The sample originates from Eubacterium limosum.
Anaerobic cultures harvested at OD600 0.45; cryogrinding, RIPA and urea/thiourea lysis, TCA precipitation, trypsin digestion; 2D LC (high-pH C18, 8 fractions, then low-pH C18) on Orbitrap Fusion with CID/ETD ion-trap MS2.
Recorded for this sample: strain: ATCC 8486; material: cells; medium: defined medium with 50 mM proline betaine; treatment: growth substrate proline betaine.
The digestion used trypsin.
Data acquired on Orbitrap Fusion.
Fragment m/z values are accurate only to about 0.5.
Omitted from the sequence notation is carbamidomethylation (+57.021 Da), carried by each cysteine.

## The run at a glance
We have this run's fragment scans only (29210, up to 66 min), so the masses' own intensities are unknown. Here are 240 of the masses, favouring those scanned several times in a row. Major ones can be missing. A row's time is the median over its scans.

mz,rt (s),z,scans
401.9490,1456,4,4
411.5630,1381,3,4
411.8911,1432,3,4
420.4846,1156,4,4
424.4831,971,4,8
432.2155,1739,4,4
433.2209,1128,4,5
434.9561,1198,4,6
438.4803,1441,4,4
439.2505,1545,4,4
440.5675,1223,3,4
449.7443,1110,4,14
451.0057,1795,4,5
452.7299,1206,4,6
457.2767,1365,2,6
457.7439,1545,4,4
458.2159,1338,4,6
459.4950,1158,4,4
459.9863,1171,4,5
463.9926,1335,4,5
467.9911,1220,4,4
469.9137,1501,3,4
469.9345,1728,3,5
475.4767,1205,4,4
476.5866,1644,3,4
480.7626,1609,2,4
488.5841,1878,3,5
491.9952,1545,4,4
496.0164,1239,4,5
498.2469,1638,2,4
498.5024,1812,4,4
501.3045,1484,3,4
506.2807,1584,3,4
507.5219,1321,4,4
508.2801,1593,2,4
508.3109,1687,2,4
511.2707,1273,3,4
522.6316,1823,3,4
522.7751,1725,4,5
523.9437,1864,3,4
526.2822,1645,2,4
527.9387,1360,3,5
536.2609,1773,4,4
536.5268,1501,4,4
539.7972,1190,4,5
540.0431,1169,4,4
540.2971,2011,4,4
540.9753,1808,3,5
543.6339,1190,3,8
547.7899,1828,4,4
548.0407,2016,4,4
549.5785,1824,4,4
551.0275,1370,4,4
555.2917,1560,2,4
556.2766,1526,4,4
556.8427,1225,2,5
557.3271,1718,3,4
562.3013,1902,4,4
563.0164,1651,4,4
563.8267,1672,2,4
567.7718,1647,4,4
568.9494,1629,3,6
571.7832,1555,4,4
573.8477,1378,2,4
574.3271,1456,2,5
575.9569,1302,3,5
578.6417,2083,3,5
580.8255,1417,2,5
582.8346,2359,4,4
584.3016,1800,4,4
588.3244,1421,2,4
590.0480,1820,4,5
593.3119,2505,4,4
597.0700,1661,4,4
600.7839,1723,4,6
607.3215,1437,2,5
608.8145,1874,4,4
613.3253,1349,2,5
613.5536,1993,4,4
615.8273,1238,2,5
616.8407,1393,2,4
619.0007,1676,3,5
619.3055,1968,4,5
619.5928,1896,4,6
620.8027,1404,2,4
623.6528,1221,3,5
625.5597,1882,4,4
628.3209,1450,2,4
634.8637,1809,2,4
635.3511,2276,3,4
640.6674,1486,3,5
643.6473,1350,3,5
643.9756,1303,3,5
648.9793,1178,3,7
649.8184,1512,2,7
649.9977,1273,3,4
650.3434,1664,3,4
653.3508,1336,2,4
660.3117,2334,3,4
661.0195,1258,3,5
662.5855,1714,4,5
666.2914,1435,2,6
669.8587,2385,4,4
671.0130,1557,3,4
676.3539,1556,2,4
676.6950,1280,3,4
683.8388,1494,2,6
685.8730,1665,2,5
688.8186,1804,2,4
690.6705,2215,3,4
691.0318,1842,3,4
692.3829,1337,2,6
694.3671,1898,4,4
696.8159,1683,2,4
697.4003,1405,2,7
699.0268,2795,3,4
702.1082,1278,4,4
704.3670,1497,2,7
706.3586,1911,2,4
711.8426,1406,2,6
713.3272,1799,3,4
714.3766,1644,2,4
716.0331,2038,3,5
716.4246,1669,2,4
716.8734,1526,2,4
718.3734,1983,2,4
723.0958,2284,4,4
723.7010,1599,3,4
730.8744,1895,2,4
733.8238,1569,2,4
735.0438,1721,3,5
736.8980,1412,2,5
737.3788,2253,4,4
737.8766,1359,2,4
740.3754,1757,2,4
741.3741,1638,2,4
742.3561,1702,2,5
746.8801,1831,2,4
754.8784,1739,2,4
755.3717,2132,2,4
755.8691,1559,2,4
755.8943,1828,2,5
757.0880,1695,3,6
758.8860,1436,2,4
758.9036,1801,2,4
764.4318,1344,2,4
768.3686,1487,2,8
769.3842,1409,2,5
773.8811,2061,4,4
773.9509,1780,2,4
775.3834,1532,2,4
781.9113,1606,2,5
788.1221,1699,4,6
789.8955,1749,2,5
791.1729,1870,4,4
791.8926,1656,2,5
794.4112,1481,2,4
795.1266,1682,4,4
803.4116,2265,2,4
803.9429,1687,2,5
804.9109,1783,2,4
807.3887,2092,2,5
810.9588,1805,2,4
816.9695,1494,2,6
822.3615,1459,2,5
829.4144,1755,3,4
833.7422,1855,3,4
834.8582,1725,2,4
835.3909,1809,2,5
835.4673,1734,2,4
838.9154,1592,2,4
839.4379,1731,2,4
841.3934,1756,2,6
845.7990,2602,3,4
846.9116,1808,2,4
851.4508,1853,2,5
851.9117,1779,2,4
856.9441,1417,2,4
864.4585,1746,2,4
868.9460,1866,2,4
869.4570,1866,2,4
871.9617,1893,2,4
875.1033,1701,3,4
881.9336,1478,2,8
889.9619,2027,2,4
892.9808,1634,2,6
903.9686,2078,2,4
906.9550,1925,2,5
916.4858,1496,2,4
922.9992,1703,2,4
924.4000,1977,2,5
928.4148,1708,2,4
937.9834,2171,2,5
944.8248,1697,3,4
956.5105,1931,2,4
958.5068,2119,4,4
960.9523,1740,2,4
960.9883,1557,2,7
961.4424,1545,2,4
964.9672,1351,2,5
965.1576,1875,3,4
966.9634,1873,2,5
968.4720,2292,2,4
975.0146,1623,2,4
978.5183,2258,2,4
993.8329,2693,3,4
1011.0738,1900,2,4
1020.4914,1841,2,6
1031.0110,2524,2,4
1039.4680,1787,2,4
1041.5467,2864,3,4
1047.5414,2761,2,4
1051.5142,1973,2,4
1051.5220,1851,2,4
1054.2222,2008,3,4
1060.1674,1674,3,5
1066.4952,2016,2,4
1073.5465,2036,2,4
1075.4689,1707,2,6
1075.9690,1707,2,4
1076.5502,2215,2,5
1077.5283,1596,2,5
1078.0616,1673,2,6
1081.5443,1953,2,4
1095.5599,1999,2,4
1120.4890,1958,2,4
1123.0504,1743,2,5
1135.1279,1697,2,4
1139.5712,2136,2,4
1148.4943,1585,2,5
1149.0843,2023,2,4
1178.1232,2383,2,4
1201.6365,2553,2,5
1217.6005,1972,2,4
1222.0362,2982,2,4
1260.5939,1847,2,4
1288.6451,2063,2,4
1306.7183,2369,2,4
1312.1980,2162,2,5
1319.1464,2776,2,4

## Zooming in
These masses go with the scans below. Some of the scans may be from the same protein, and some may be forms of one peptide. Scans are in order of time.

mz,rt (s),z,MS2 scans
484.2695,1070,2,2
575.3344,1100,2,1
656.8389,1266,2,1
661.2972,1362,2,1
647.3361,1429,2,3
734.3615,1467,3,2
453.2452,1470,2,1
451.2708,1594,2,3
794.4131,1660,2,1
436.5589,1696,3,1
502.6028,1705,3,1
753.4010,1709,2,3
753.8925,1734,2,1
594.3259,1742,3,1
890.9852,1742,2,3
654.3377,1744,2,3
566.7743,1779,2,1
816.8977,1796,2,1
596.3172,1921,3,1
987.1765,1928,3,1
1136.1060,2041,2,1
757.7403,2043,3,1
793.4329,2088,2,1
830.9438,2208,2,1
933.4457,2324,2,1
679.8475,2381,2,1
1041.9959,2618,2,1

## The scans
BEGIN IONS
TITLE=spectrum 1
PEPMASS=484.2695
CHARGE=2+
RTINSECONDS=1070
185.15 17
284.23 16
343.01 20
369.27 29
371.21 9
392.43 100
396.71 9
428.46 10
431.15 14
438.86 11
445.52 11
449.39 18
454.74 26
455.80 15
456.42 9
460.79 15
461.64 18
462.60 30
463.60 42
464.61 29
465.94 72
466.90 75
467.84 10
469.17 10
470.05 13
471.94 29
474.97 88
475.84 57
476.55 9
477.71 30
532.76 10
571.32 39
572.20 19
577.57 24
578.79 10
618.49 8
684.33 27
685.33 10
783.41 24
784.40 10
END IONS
Putative IDs: {"AIVISDHGR": "95%"}
Source protein: PHP domain-containing protein (PTZ04_15825, A0ABT5UV77)
Interpreted peaks: 369.27 y(3), 571.32 y(5), 684.33 y(6), 783.41 y(7), 392.43 y(7) 2+, 185.15 b(2), 284.23 b(3), 474.97 p-H2O 2+, 572.20 y(5) M+1, 685.33 y(6) M+1, 784.40 y(7) M+1

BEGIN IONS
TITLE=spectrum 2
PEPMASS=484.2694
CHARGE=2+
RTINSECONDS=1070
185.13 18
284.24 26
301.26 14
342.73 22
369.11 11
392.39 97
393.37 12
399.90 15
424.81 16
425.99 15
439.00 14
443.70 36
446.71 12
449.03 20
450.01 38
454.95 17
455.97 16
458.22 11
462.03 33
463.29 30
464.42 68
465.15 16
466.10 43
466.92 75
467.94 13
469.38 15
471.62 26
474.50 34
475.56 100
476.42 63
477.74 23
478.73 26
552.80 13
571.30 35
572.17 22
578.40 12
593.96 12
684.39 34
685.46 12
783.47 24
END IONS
The same precursor as scan 1 and at about the same time. The peaks in common include scan 1's b(2), b(3), y(3), y(5), y(6), y(7) and y(7) 2+.
Putative IDs: {"AIVISDHGR": "99%"}
Source protein: PHP domain-containing protein (PTZ04_15825, A0ABT5UV77)
Interpreted peaks: 369.11 y(3), 571.30 y(5), 684.39 y(6), 342.73 y(6) 2+, 783.47 y(7), 392.39 y(7) 2+, 449.03 y(8) 2+, 185.13 b(2), 284.24 b(3), 475.56 p-H2O 2+, 685.46 y(6) M+1

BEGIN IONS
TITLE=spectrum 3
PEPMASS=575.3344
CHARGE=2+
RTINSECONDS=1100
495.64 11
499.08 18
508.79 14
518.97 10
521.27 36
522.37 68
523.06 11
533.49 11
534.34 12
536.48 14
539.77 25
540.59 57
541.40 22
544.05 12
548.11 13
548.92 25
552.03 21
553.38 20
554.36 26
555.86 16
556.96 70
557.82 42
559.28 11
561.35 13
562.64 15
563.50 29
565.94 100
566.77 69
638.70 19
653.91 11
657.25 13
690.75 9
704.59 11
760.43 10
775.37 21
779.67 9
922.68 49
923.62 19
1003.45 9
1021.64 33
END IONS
Putative IDs: {"KVFASGAVTAAK": "99%"}
Source protein: 4-hydroxy-tetrahydrodipicolinate reductase (dapB, A0AAC9QUP7)
Interpreted peaks: 704.59 y(8), 775.37 y(9), 922.68 y(10), 1021.64 y(11), 533.49 b(5), 760.43 b(8), 565.94 p-H2O 2+, 923.62 y(10) M+1

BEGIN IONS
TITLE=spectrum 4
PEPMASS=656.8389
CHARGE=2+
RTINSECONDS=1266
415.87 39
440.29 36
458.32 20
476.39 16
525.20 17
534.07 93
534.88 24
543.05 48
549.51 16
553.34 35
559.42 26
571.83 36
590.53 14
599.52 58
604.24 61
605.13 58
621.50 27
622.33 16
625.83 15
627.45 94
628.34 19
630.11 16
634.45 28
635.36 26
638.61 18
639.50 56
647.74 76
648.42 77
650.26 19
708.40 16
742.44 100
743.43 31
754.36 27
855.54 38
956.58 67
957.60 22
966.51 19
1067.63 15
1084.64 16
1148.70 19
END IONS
Putative IDs: {"DIQTIHEESIK": "99%"}
Source protein: Trimethylamine---corrinoid protein Co-methyltransferase (B2M23_18940, A0AAC9QXN6)
Interpreted peaks: 476.39 y(4), 742.44 y(6), 855.54 y(7), 956.58 y(8), 1084.64 y(9), 543.05 y(9) 2+, 599.52 y(10) 2+, 458.32 b(4), 708.40 b(6), 966.51 b(8), 1067.63 y(9)-NH3, 590.53 y(10)-H2O 2+, 440.29 b(4)-H2O, 553.34 b(5)-H2O, 1148.70 b(10)-H2O, 647.74 p-H2O 2+, 743.43 y(6) M+1, 957.60 y(8) M+1

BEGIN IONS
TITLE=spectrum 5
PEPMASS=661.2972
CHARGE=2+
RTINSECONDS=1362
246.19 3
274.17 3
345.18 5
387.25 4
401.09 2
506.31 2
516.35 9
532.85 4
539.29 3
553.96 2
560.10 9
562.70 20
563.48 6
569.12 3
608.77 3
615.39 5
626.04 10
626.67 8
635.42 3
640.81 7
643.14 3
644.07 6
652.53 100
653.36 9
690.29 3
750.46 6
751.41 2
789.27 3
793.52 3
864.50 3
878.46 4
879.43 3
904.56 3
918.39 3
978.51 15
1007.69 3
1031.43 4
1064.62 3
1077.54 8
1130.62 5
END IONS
Putative IDs: {"QECCEVELVR": "99%"}
Source protein: Ribosome maturation factor RimM (rimM, A0AAC9QW06)
Interpreted peaks: 274.17 y(2), 387.25 y(3), 516.35 y(4), 615.39 y(5), 904.56 y(7), 1064.62 y(8), 532.85 y(8) 2+, 401.09 b(3)-NH3, 560.10 b(4)-H2O, 690.29 b(5)-NH3, 789.27 b(6)-NH3, 918.39 b(7)-NH3, 1031.43 b(8)-NH3, 652.53 p-H2O 2+

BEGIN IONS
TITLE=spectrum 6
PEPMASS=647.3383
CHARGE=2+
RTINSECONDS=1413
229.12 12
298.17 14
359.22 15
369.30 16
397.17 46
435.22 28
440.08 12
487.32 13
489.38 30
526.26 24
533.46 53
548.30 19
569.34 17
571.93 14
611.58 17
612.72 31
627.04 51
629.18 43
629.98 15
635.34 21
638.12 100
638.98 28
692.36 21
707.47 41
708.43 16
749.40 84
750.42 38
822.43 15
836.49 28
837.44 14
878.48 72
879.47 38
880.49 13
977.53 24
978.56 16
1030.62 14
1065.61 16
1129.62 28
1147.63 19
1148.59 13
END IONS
Putative IDs: {"EVTQEGYQLVK": "99%"}
Source protein: Trimethylamine---corrinoid protein Co-methyltransferase (B2M23_18940, A0AAC9QXN6)
Interpreted peaks: 359.22 y(3), 487.32 y(4), 707.47 y(6), 836.49 y(7), 1065.61 y(9), 533.46 y(9) 2+, 229.12 b(2), 1147.63 b(10), 440.08 b(4)-H2O, 569.34 b(5)-H2O, 1030.62 b(9)-H2O, 1129.62 b(10)-H2O, 638.12 p-H2O 2+, 708.43 y(6) M+1, 837.44 y(7) M+1, 1148.59 b(10) M+1

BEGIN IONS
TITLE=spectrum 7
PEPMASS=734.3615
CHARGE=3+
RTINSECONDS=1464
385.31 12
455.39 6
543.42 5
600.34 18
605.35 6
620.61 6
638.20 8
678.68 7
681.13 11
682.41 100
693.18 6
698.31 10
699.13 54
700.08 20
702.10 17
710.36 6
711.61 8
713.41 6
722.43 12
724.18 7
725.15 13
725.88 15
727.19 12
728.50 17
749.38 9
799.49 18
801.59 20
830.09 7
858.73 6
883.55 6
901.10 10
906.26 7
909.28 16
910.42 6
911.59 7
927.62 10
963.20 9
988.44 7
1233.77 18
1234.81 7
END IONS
Putative IDs: {"YLNKDDPNQWQAQGGTPLR": "99%"}
Source protein: Trimethylamine---corrinoid protein Co-methyltransferase (B2M23_18940, A0AAC9QXN6)
Interpreted peaks: 385.31 y(3), 543.42 y(5), 600.34 y(6), 728.50 y(7), 799.49 y(8), 927.62 y(9), 678.68 y(12) 2+, 727.19 y(13) 2+, 906.26 y(16) 2+, 963.20 y(17) 2+, 749.38 b(6), 638.20 b(10) 2+, 702.10 b(11) 2+, 801.59 b(13) 2+, 830.09 b(14) 2+, 858.73 b(15) 2+, 909.28 b(16) 2+, 710.36 y(7)-H2O, 455.39 y(9)-H2O 2+

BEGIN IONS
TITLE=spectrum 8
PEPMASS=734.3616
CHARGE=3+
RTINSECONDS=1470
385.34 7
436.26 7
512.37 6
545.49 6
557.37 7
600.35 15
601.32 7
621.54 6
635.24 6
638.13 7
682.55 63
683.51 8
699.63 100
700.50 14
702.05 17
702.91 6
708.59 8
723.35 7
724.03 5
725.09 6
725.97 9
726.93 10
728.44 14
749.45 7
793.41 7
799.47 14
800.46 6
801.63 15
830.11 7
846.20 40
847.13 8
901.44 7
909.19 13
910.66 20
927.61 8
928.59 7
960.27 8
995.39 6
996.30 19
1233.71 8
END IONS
The same precursor as scan 7 and at about the same time. Shared peaks include scan 7's b(14) 2+, b(16) 2+, y(3), y(6), y(7), y(8), y(9) and y(13) 2+.
Putative IDs: {"YLNKDDPNQWQAQGGTPLR": "99%"}
Source protein: Trimethylamine---corrinoid protein Co-methyltransferase (B2M23_18940, A0AAC9QXN6)
Interpreted peaks: 385.34 y(3), 600.35 y(6), 728.44 y(7), 799.47 y(8), 927.61 y(9), 557.37 y(10) 2+, 621.54 y(11) 2+, 726.93 y(13) 2+, 749.45 b(6), 846.20 b(7), 960.27 b(8), 638.13 b(10) 2+, 702.05 b(11) 2+, 801.63 b(13) 2+, 830.11 b(14) 2+, 909.19 b(16) 2+, 601.32 y(6) M+1, 800.46 y(8) M+1, 847.13 b(7) M+1

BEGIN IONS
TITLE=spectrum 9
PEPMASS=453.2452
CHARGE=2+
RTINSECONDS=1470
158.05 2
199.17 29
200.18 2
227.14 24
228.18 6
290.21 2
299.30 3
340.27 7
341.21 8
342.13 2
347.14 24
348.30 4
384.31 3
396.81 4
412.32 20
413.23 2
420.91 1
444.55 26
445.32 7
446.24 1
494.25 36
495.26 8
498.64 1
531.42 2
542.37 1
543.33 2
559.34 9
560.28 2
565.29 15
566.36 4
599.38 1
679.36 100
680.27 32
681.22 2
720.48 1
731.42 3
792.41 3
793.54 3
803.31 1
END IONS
Putative IDs: {"LLNAFGDR": "99%"}
Source protein: CRISPR-associated protein (B2M23_03890, A0AAC9QSA5)
Interpreted peaks: 347.14 y(3), 494.25 y(4), 565.29 y(5), 679.36 y(6), 340.27 y(6) 2+, 792.41 y(7), 396.81 y(7) 2+, 227.14 b(2), 341.21 b(3), 412.32 b(4), 559.34 b(5), 731.42 b(7), 199.17 a(2), 384.31 a(4), 444.55 p-H2O 2+, 413.23 b(4) M+1, 495.26 y(4) M+1, 560.28 b(5) M+1, 566.36 y(5) M+1, 680.27 y(6) M+1

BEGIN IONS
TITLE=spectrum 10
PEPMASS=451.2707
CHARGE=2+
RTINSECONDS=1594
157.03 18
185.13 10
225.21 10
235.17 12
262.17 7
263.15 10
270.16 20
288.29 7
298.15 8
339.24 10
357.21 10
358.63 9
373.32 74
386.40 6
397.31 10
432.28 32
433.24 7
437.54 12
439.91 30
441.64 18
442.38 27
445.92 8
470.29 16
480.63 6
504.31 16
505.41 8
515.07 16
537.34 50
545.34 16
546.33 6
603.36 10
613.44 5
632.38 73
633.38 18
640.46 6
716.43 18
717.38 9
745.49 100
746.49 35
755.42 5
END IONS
Putative IDs: {"GVISLGLDK": "99%"}
Source protein: CRISPR-associated protein (B2M23_03890, A0AAC9QSA5)
Interpreted peaks: 262.17 y(2), 432.28 y(4), 545.34 y(5), 632.38 y(6), 745.49 y(7), 373.32 y(7) 2+, 157.03 b(2), 270.16 b(3), 357.21 b(4), 470.29 b(5), 640.46 b(7), 755.42 b(8), 339.24 b(4)-H2O, 442.38 p-H2O 2+, 433.24 y(4) M+1, 546.33 y(5) M+1, 633.38 y(6) M+1, 746.49 y(7) M+1

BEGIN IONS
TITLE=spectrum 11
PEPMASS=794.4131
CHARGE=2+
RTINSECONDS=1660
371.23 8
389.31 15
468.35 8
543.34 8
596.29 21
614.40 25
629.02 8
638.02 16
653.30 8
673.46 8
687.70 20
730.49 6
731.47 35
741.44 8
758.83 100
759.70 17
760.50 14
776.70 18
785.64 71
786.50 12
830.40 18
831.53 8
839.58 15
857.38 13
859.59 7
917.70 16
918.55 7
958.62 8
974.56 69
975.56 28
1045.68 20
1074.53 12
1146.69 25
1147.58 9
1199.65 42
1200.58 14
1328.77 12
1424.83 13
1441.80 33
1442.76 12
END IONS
Putative IDs: {"DVVQTAGSVDNIEIK": "99%"}
Source protein: Ribosome maturation factor RimM (rimM, A0AAC9QW06)
Interpreted peaks: 389.31 y(3), 731.47 y(6), 830.40 y(7), 917.70 y(8), 974.56 y(9), 1045.68 y(10), 1146.69 y(11), 638.02 y(12) 2+, 687.70 y(13) 2+, 543.34 b(5), 614.40 b(6), 857.38 b(9), 1199.65 b(12), 1328.77 b(13), 1441.80 b(14), 371.23 y(3)-H2O, 629.02 y(12)-H2O 2+, 596.29 b(6)-H2O, 741.44 b(8)-NH3, 839.58 b(9)-H2O, 1424.83 b(14)-NH3, 730.49 a(8), 785.64 p-H2O 2+, 831.53 y(7) M+1, 918.55 y(8) M+1, 975.56 y(9) M+1, 1147.58 y(11) M+1, 1200.58 b(12) M+1, 1442.76 b(14) M+1

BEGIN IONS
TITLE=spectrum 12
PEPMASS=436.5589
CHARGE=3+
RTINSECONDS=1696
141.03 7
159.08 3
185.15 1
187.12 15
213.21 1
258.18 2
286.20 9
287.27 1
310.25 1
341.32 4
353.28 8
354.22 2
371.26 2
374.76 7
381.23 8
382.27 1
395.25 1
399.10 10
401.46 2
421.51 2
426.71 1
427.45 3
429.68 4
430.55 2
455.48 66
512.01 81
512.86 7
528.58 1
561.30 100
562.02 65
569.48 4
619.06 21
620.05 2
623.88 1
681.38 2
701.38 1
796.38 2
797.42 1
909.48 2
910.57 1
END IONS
Putative IDs: {"ADVIIDFSHYK": "99%"}
Source protein: 4-hydroxy-tetrahydrodipicolinate reductase (dapB, A0AAC9QUP7)
Interpreted peaks: 681.38 y(5), 341.32 y(5) 2+, 796.38 y(6), 909.48 y(7), 455.48 y(7) 2+, 512.01 y(8) 2+, 561.30 y(9) 2+, 374.76 y(9) 3+, 619.06 y(10) 2+, 187.12 b(2), 286.20 b(3), 381.23 b(4)-H2O, 159.08 a(2), 371.26 a(4), 399.10 b(4) or y(6) 2+, 382.27 b(4)-H2O M+1, 797.42 y(6) M+1

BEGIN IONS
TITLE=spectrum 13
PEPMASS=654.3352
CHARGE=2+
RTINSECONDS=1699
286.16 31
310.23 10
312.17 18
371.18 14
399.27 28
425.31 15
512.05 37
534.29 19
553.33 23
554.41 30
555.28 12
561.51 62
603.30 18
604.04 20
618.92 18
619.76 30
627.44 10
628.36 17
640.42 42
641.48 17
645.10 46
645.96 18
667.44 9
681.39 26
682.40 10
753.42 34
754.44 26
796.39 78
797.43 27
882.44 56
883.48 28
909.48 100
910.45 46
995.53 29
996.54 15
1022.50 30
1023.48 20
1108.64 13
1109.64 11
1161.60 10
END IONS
The same neutral mass as scan 12, in a different charge state and at about the same time. Shared peaks include scan 12's b(3), y(5), y(6), y(7), y(8) 2+, y(9) 2+ and y(10) 2+.
Putative IDs: {"ADVIIDFSHYK": "99%"}
Source protein: 4-hydroxy-tetrahydrodipicolinate reductase (dapB, A0AAC9QUP7)
Interpreted peaks: 310.23 y(2), 534.29 y(4), 681.39 y(5), 796.39 y(6), 909.48 y(7), 1022.50 y(8), 512.05 y(8) 2+, 561.51 y(9) 2+, 618.92 y(10) 2+, 286.16 b(3), 399.27 b(4), 627.44 b(6), 1161.60 b(10), 371.18 a(4), 645.10 p-H2O 2+, 682.40 y(5) M+1, 797.43 y(6) M+1, 910.45 y(7) M+1, 1023.48 y(8) M+1

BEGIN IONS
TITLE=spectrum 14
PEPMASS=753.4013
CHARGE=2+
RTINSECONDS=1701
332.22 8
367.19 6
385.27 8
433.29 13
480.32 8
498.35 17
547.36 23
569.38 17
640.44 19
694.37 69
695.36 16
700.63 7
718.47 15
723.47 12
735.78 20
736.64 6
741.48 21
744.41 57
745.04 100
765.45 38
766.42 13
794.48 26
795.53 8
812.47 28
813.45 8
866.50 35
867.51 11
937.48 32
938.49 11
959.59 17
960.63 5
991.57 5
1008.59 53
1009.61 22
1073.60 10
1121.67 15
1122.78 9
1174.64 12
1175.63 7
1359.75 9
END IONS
Putative IDs: {"EAALIAATAFNTNAK": "99%"}
Source protein: CRISPR-associated protein (B2M23_03890, A0AAC9QSA5)
Interpreted peaks: 332.22 y(3), 433.29 y(4), 547.36 y(5), 694.37 y(6), 765.45 y(7), 866.50 y(8), 937.48 y(9), 1008.59 y(10), 1121.67 y(11), 385.27 b(4), 498.35 b(5), 569.38 b(6), 640.44 b(7), 741.48 b(8), 812.47 b(9), 959.59 b(10), 1073.60 b(11), 1174.64 b(12), 1359.75 b(14), 991.57 y(10)-NH3, 367.19 b(4)-H2O, 480.32 b(5)-H2O, 723.47 b(8)-H2O, 794.48 b(9)-H2O, 744.41 p-H2O 2+, 695.36 y(6) M+1, 766.42 y(7) M+1, 813.45 b(9) M+1, 867.51 y(8) M+1, 938.49 y(9) M+1, 960.63 b(10) M+1, 1009.61 y(10) M+1, 1122.78 y(11) M+1, 1175.63 b(12) M+1

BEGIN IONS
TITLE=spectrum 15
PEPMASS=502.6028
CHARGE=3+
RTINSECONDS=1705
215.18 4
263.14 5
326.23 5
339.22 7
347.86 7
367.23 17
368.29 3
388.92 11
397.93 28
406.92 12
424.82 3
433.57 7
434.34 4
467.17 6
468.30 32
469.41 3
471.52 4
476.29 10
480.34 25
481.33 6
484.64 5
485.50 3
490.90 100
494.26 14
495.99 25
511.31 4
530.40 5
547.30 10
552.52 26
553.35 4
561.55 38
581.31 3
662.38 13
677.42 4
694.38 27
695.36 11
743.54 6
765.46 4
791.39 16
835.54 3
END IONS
The same neutral mass as scan 14, at another charge and at about the same time. Shared peaks include that scan's y(5), y(6) and y(7).
Putative IDs: {"EAALIAATAFNTNAK": "90%"}
Source protein: CRISPR-associated protein (B2M23_03890, A0AAC9QSA5)
Interpreted peaks: 547.30 y(5), 694.38 y(6), 347.86 y(6) 2+, 765.46 y(7), 561.55 y(11) 2+, 406.92 b(9) 2+, 677.42 y(6)-NH3, 495.99 y(10)-H2O 2+, 552.52 y(11)-H2O 2+, 367.23 b(4)-H2O, 397.93 b(9)-H2O 2+, 480.34 b(10) 2+ or b(5)-H2O, 368.29 b(4)-H2O M+1, 695.36 y(6) M+1

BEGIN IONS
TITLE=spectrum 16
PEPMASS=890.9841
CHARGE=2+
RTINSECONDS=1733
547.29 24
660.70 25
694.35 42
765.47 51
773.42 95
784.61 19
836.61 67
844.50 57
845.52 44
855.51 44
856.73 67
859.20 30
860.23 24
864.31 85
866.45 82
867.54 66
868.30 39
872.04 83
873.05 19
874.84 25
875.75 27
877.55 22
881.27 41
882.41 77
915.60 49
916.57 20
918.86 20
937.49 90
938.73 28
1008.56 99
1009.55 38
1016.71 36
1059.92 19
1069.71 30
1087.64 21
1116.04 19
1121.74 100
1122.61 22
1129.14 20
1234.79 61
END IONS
Compared with scan 14, this peptide measures about 275.17 Da heavier. The peaks in common include scan 14's y(6), y(7), y(8), y(9), y(10) and y(11). Moved by the same mass: scan 14's b(5) to 773.42 (b(7) here), b(6) to 844.50 (b(8) here), b(7) to 915.60 (b(9) here), b(8) to 1016.71 (b(10) here), b(9) to 1087.64 (b(11) here).
Putative IDs: {"FKEAALIAATAFNTNAK": "99%"}
Source protein: CRISPR-associated protein (B2M23_03890, A0AAC9QSA5)
Interpreted peaks: 694.35 y(6), 765.47 y(7), 866.45 y(8), 937.49 y(9), 1008.56 y(10), 1121.74 y(11), 1234.79 y(12), 773.42 b(7), 844.50 b(8), 915.60 b(9), 1016.71 b(10), 1087.64 b(11), 1069.71 b(11)-H2O, 547.29 y(5) or b(5), 882.41 p-H2O 2+, 916.57 b(9) M+1, 1009.55 y(10) M+1, 1122.61 y(11) M+1

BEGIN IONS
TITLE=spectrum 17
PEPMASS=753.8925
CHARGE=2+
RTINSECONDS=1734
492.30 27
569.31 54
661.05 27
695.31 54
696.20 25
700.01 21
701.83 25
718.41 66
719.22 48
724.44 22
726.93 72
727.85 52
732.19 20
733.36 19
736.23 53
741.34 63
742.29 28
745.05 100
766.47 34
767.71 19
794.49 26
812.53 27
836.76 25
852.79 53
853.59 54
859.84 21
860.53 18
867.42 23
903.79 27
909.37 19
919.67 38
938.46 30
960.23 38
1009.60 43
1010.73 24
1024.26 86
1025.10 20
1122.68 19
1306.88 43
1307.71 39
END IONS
Against scan 14, this peptide measures about 0.98 Da heavier. The peaks in common include that scan's b(6), b(8) and b(9).
Putative IDs: {"EAALIAATAFN(deam)TNAK": "50%", "EAALIAATAFNTN(deam)AK": "45%"}
Source protein: CRISPR-associated protein (B2M23_03890, A0AAC9QSA5)
Interpreted peaks, taking the likeliest candidate: 695.31 y(6), 766.47 y(7), 867.42 y(8), 938.46 y(9), 1009.60 y(10), 1122.68 y(11), 1306.88 y(13), 569.31 b(6), 741.34 b(8), 812.53 b(9), 794.49 b(9)-H2O, 745.05 p-H2O 2+, 696.20 y(6) M+1, 742.29 b(8) M+1, 1010.73 y(10) M+1, 1307.71 y(13) M+1

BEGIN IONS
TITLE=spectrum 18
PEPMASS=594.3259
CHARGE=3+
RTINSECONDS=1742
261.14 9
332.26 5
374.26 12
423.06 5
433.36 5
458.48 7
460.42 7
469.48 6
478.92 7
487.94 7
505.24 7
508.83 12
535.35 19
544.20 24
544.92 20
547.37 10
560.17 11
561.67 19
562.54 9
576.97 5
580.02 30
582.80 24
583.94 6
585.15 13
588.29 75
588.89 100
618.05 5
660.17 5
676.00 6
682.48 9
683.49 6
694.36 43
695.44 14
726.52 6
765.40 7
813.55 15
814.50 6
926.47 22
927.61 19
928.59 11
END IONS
Compared with scan 14, this peptide measures about 275.17 Da heavier. Recurring here: that scan's y(3), y(4), y(6) and y(7).
Putative IDs: {"FKEAALIAATAFNTNAK": "99%"}
Source protein: CRISPR-associated protein (B2M23_03890, A0AAC9QSA5)
Interpreted peaks: 332.26 y(3), 433.36 y(4), 694.36 y(6), 765.40 y(7), 469.48 y(9) 2+, 561.67 y(11) 2+, 423.06 b(8) 2+, 508.83 b(10) 2+, 544.20 b(11) 2+, 460.42 y(9)-H2O 2+, 535.35 b(11)-H2O 2+, 547.37 y(5) or b(5), 588.29 p-H2O 3+, 695.44 y(6) M+1

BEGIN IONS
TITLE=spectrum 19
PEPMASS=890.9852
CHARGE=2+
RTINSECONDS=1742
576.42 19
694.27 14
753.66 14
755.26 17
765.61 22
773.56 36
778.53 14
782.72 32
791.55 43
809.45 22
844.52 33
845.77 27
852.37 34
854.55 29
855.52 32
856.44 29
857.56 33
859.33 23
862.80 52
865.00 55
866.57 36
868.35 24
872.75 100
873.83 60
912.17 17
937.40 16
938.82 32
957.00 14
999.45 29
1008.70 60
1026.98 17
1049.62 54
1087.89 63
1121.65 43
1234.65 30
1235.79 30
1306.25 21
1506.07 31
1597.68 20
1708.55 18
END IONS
The same precursor as scan 16 and at about the same time. The peaks in common include that scan's b(8), b(11), y(6), y(7), y(8), y(9), y(10) and y(11).
Putative IDs: {"FKEAALIAATAFNTNAK": "99%"}
Source protein: CRISPR-associated protein (B2M23_03890, A0AAC9QSA5)
Interpreted peaks: 694.27 y(6), 765.61 y(7), 866.57 y(8), 937.40 y(9), 1008.70 y(10), 1121.65 y(11), 1506.07 y(15), 753.66 y(15) 2+, 773.56 b(7), 844.52 b(8), 1087.89 b(11), 782.72 b(15) 2+, 1234.65 y(12) or b(12)

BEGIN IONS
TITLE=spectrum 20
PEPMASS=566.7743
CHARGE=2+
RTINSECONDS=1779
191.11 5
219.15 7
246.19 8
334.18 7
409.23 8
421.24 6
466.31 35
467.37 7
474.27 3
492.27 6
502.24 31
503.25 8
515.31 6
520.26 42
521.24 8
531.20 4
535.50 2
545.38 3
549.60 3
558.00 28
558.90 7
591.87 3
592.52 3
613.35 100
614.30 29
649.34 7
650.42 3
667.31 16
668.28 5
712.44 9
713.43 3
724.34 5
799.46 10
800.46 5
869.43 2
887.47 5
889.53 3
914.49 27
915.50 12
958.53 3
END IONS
Putative IDs: {"AFDSVFGYAR": "99%"}
Source protein: 4-hydroxy-tetrahydrodipicolinate reductase (dapB, A0AAC9QUP7)
Interpreted peaks: 246.19 y(2), 409.23 y(3), 466.31 y(4), 613.35 y(5), 712.44 y(6), 799.46 y(7), 914.49 y(8), 219.15 b(2), 334.18 b(3), 421.24 b(4), 520.26 b(5), 667.31 b(6), 724.34 b(7), 887.47 b(8), 958.53 b(9), 502.24 b(5)-H2O, 649.34 b(6)-H2O, 869.43 b(8)-H2O, 191.11 a(2), 492.27 a(5), 558.00 p-H2O 2+, 467.37 y(4) M+1, 521.24 b(5) M+1, 614.30 y(5) M+1, 650.42 b(6)-H2O M+1, 668.28 b(6) M+1, 713.43 y(6) M+1, 800.46 y(7) M+1, 915.50 y(8) M+1

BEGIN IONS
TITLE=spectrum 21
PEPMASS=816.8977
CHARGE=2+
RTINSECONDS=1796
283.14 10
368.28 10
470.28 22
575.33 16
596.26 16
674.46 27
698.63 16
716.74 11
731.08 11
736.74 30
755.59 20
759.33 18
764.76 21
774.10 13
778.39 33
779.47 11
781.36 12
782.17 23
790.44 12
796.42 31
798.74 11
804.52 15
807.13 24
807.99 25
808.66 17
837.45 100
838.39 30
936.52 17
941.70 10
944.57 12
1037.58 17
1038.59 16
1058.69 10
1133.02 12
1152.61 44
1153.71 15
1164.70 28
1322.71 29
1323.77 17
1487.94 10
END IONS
Putative IDs: {"FYGLDTVYVQDGQK": "99%"}
Source protein: Ribosome maturation factor RimM (rimM, A0AAC9QW06)
Interpreted peaks: 575.33 y(5), 674.46 y(6), 837.45 y(7), 936.52 y(8), 1037.58 y(9), 1152.61 y(10), 1322.71 y(12), 368.28 b(3), 596.26 b(5), 796.42 b(7), 1058.69 b(9), 778.39 b(7)-H2O, 283.14 a(2), 807.99 p-H2O 2+, 779.47 b(7)-H2O M+1, 838.39 y(7) M+1, 1153.71 y(10) M+1, 1323.77 y(12) M+1

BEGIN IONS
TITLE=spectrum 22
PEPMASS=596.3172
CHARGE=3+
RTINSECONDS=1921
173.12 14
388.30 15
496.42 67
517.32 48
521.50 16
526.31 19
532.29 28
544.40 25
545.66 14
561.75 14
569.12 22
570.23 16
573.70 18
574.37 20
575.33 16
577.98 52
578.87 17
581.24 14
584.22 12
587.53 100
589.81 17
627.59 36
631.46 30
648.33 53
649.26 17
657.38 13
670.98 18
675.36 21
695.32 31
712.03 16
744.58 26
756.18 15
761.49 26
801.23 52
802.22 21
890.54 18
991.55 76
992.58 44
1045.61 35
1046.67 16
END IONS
Putative IDs: unidentified

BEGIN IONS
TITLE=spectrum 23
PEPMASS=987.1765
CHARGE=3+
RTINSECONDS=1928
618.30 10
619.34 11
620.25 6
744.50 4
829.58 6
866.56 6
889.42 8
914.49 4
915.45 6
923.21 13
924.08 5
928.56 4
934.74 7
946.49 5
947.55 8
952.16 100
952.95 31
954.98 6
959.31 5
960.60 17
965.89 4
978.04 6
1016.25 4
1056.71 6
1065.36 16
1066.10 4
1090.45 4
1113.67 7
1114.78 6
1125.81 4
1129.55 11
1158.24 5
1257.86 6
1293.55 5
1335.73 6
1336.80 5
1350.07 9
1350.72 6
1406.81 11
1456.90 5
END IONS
Putative IDs: {"YNVQFAVNSDAHSVQALGQVQGAEAIIK as its M+2 isotope": "65%", "YN(deam)VQFAVNSDAHSVQALGQVQGAEAIIK as its M+1 isotope": "10%", "YNVQFAVN(deam)SDAHSVQALGQVQGAEAIIK as its M+1 isotope": "5%"}
Source protein: PHP domain-containing protein (PTZ04_15825, A0ABT5UV77)
Interpreted peaks, taking the likeliest candidate: 829.58 y(8), 928.56 y(9), 1056.71 y(10), 1113.67 y(11), 923.21 b(17) 2+, 1065.36 b(20) 2+, 1129.55 b(21) 2+, 1257.86 b(24) 2+, 1350.07 b(26) 2+, 1114.78 y(11) M+1

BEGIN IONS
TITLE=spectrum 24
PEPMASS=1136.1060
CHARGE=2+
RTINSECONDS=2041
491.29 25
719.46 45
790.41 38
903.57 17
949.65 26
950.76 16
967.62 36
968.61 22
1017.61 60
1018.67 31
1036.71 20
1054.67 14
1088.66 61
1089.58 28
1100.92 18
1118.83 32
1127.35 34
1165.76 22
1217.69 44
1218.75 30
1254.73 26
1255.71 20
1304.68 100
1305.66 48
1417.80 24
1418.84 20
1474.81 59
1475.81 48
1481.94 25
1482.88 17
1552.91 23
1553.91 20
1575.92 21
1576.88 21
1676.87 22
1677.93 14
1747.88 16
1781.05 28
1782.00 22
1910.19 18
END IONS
Putative IDs: {"TPIVIATTGLSEANLADIEAGSK": "99%"}
Source protein: 4-hydroxy-tetrahydrodipicolinate reductase (dapB, A0AAC9QUP7)
Interpreted peaks: 491.29 y(5), 719.46 y(7), 790.41 y(8), 903.57 y(9), 1017.61 y(10), 1088.66 y(11), 1217.69 y(12), 1304.68 y(13), 1417.80 y(14), 1474.81 y(15), 1575.92 y(16), 1676.87 y(17), 1747.88 y(18), 967.62 b(10), 1054.67 b(11), 1254.73 b(13), 1481.94 b(15), 1552.91 b(16), 1781.05 b(18), 1910.19 b(19), 949.65 b(10)-H2O, 1036.71 b(11)-H2O, 1165.76 b(12)-H2O, 1127.35 p-H2O 2+, 950.76 b(10)-H2O M+1, 968.61 b(10) M+1, 1018.67 y(10) M+1, 1089.58 y(11) M+1, 1218.75 y(12) M+1, 1255.71 b(13) M+1, 1305.66 y(13) M+1, 1418.84 y(14) M+1, 1475.81 y(15) M+1, 1482.88 b(15) M+1, 1553.91 b(16) M+1, 1576.88 y(16) M+1, 1677.93 y(17) M+1, 1782.00 b(18) M+1

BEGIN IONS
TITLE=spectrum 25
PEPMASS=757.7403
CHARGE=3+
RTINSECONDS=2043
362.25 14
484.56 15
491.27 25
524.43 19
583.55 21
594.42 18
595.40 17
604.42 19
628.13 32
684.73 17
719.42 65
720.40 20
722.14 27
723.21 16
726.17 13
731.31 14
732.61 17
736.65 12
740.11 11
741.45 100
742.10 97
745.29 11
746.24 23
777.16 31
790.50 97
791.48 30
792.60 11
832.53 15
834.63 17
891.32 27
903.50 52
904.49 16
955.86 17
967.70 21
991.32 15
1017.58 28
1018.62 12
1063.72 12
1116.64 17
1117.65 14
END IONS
The same neutral mass as scan 24, at another charge and at about the same time. The peaks in common include that scan's b(10), y(5), y(7), y(8), y(9) and y(10).
Putative IDs: {"TPIVIATTGLSEANLADIEAGSK": "90%"}
Source protein: 4-hydroxy-tetrahydrodipicolinate reductase (dapB, A0AAC9QUP7)
Interpreted peaks: 362.25 y(4), 491.27 y(5), 604.42 y(6), 719.42 y(7), 790.50 y(8), 903.50 y(9), 1017.58 y(10), 524.43 b(5), 967.70 b(10), 628.13 b(13) 2+, 741.45 b(15) 2+, 777.16 b(16) 2+, 834.63 b(17) 2+, 891.32 b(18) 2+, 955.86 b(19) 2+, 991.32 b(20) 2+, 583.55 b(12)-H2O 2+, 732.61 b(15)-H2O 2+, 720.40 y(7) M+1, 791.48 y(8) M+1, 904.49 y(9) M+1, 1018.62 y(10) M+1

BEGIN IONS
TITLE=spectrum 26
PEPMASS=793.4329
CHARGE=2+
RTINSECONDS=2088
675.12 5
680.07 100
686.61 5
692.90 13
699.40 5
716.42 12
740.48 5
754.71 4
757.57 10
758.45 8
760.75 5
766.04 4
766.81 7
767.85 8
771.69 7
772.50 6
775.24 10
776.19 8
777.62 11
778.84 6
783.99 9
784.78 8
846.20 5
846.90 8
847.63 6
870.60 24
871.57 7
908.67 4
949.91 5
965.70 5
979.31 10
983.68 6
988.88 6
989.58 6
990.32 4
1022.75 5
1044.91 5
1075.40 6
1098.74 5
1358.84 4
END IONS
Putative IDs: {"LNPYDLPAIETALR": "90%"}
Source protein: Electron transfer flavoprotein small subunit (PTZ04_11130, A0ABT5UPF0)
Interpreted peaks: 870.60 y(8), 983.68 y(9), 1358.84 y(12), 680.07 y(12) 2+, 716.42 b(6), 965.70 y(9)-H2O, 699.40 b(6)-NH3, 871.57 y(8) M+1

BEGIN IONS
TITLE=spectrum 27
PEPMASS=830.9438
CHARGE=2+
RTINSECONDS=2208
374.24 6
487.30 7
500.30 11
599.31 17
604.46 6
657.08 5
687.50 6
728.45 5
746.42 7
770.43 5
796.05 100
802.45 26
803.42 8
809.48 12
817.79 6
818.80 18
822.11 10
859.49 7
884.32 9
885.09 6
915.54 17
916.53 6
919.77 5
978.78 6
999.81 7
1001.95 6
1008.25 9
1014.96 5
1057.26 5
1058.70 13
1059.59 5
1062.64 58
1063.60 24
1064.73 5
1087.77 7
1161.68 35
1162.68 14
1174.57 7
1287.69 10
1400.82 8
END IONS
Putative IDs: {"VDGDIVFIDEALLNK": "99%"}
Source protein: Trimethylamine---corrinoid protein Co-methyltransferase (B2M23_18940, A0AAC9QXN6)
Interpreted peaks: 374.24 y(3), 487.30 y(4), 687.50 y(6), 802.45 y(7), 915.54 y(8), 1062.64 y(9), 1161.68 y(10), 500.30 b(5), 599.31 b(6), 746.42 b(7), 859.49 b(8), 1174.57 b(11), 1287.69 b(12), 1400.82 b(13), 728.45 b(7)-H2O, 822.11 p-H2O 2+, 803.42 y(7) M+1, 916.53 y(8) M+1, 1063.60 y(9) M+1, 1162.68 y(10) M+1

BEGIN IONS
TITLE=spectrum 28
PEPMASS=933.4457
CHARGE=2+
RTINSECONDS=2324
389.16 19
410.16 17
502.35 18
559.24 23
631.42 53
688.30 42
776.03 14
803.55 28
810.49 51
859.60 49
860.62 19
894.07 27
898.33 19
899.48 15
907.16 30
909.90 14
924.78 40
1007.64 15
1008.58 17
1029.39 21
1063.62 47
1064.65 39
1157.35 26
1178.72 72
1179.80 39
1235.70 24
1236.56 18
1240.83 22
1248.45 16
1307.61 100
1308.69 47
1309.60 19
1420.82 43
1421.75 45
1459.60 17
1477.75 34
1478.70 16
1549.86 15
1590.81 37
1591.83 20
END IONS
Putative IDs: {"DMAGALEDGFDIEIIEK": "99%"}
Source protein: 4-hydroxy-tetrahydrodipicolinate reductase (dapB, A0AAC9QUP7)
Interpreted peaks: 389.16 y(3), 502.35 y(4), 631.42 y(5), 859.60 y(7), 1063.62 y(9), 1178.72 y(10), 1307.61 y(11), 1420.82 y(12), 810.49 y(15) 2+, 559.24 b(6), 688.30 b(7), 803.55 b(8), 1007.64 b(10), 1235.70 b(12), 1477.75 b(14), 1590.81 b(15), 924.78 p-H2O 2+, 860.62 y(7) M+1, 1064.65 y(9) M+1, 1179.80 y(10) M+1, 1236.56 b(12) M+1, 1308.69 y(11) M+1, 1421.75 y(12) M+1, 1478.70 b(14) M+1, 1591.83 b(15) M+1

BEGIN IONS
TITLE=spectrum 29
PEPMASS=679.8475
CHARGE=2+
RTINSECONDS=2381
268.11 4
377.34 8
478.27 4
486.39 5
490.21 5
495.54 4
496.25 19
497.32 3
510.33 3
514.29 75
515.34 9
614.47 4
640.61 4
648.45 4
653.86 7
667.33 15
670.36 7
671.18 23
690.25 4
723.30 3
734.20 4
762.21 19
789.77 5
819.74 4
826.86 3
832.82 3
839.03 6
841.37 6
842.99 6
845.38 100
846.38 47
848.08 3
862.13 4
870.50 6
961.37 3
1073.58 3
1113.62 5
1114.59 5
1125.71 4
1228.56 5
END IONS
Putative IDs: {"ITADIPEELMNL": "90%"}
Source protein: Ribosome maturation factor RimM (rimM, A0AAC9QW06)
Interpreted peaks: 377.34 y(3), 490.21 y(4), 845.38 y(7), 1073.58 y(9), 514.29 b(5), 1113.62 b(10), 1228.56 y(11)-NH3, 268.11 b(3)-H2O, 496.25 b(5)-H2O, 486.39 a(5), 841.37 a(8), 671.18 p-H2O 2+, 497.32 b(5)-H2O M+1, 515.34 b(5) M+1, 846.38 y(7) M+1

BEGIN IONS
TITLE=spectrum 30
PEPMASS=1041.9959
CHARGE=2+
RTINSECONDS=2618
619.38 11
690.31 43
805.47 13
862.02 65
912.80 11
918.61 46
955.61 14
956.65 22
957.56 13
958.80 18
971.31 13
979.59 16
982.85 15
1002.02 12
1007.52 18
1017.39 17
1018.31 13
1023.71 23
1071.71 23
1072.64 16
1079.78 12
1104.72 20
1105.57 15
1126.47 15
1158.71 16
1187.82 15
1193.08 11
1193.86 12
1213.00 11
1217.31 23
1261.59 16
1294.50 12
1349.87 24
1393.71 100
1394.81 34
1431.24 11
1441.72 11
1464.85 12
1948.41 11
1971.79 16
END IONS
Putative IDs: {"YLVDQAPGLFNMEMLIDN": "90%"}
Source protein: 4-hydroxy-tetrahydrodipicolinate reductase (dapB, A0AAC9QUP7)
Interpreted peaks: 979.59 y(8), 1126.47 y(9), 1393.71 y(12), 1464.85 y(13), 619.38 b(5), 690.31 b(6), 1104.72 b(10), 1349.87 b(12), 1105.57 b(10) M+1, 1394.81 y(12) M+1

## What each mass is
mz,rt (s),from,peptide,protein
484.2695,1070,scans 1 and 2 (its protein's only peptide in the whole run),AIVISDHGR,PHP domain-containing protein (A0ABT5UV77) (rests on one peptide)
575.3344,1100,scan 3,KVFASGAVTAAK,dapB
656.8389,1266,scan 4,DIQTIHEESIK,Trimethylamine---corrinoid protein Co-methyltransferase (A0AAC9QXN6)
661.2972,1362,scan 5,QECCEVELVR,rimM
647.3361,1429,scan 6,EVTQEGYQLVK,Trimethylamine---corrinoid protein Co-methyltransferase (A0AAC9QXN6)
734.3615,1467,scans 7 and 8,YLNKDDPNQWQAQGGTPLR,Trimethylamine---corrinoid protein Co-methyltransferase (A0AAC9QXN6)
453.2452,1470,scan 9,LLNAFGDR,CRISPR-associated protein (A0AAC9QSA5)
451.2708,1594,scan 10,GVISLGLDK,CRISPR-associated protein (A0AAC9QSA5)
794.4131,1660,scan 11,DVVQTAGSVDNIEIK,rimM
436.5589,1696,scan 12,ADVIIDFSHYK,dapB
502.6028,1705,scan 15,EAALIAATAFNTNAK,CRISPR-associated protein (A0AAC9QSA5)
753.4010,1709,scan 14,EAALIAATAFNTNAK,CRISPR-associated protein (A0AAC9QSA5)
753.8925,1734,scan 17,EAALIAATAFN(deam)TNAK (site uncertain),CRISPR-associated protein (A0AAC9QSA5)
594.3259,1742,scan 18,FKEAALIAATAFNTNAK,CRISPR-associated protein (A0AAC9QSA5)
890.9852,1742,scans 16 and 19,FKEAALIAATAFNTNAK,CRISPR-associated protein (A0AAC9QSA5)
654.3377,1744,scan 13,ADVIIDFSHYK,dapB
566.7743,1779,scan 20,AFDSVFGYAR,dapB
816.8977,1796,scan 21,FYGLDTVYVQDGQK,rimM
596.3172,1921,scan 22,unknown,-
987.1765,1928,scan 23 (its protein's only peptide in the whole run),YNVQFAVNSDAHSVQALGQVQGAEAIIK as its M+2 isotope (uncertain),PHP domain-containing protein (A0ABT5UV77) (rests on one peptide)
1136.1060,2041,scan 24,TPIVIATTGLSEANLADIEAGSK,dapB
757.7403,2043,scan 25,TPIVIATTGLSEANLADIEAGSK,dapB
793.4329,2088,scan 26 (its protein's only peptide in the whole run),LNPYDLPAIETALR,Electron transfer flavoprotein small subunit (A0ABT5UPF0) (rests on one peptide)
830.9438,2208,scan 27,VDGDIVFIDEALLNK,Trimethylamine---corrinoid protein Co-methyltransferase (A0AAC9QXN6)
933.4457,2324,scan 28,DMAGALEDGFDIEIIEK,dapB
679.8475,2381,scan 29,ITADIPEELMNL,rimM
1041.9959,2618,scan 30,YLVDQAPGLFNMEMLIDN,dapB

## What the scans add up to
- Scans 1, 2 and 23: 2 peptides of PHP domain-containing protein (PTZ04_15825, A0ABT5UV77). These scans cover residues 34-42 and 202-229 of its 243 residues.
- Scans 3, 12, 13, 20, 24, 25, 28 and 30: 6 peptides of 4-hydroxy-tetrahydrodipicolinate reductase (dapB, A0AAC9QUP7). These scans cover residues 56-76, 80-102, 125-141 and 222-251 of its 251 residues.
- Scans 4, 6, 7, 8 and 27: 4 peptides of Trimethylamine---corrinoid protein Co-methyltransferase (B2M23_18940, A0AAC9QXN6). These scans cover residues 12-22, 47-61, 178-188 and 421-439 of its 478 residues.
- Scans 5, 11, 21 and 29: 4 peptides of Ribosome maturation factor RimM (rimM, A0AAC9QW06). These scans cover residues 33-56, 121-135 and 160-171 of its 171 residues.
- Scans 9, 10, 14, 15, 16, 17, 18 and 19: 4 peptides of CRISPR-associated protein (B2M23_03890, A0AAC9QSA5). These scans cover residues 209-225 and 262-278 of its 311 residues.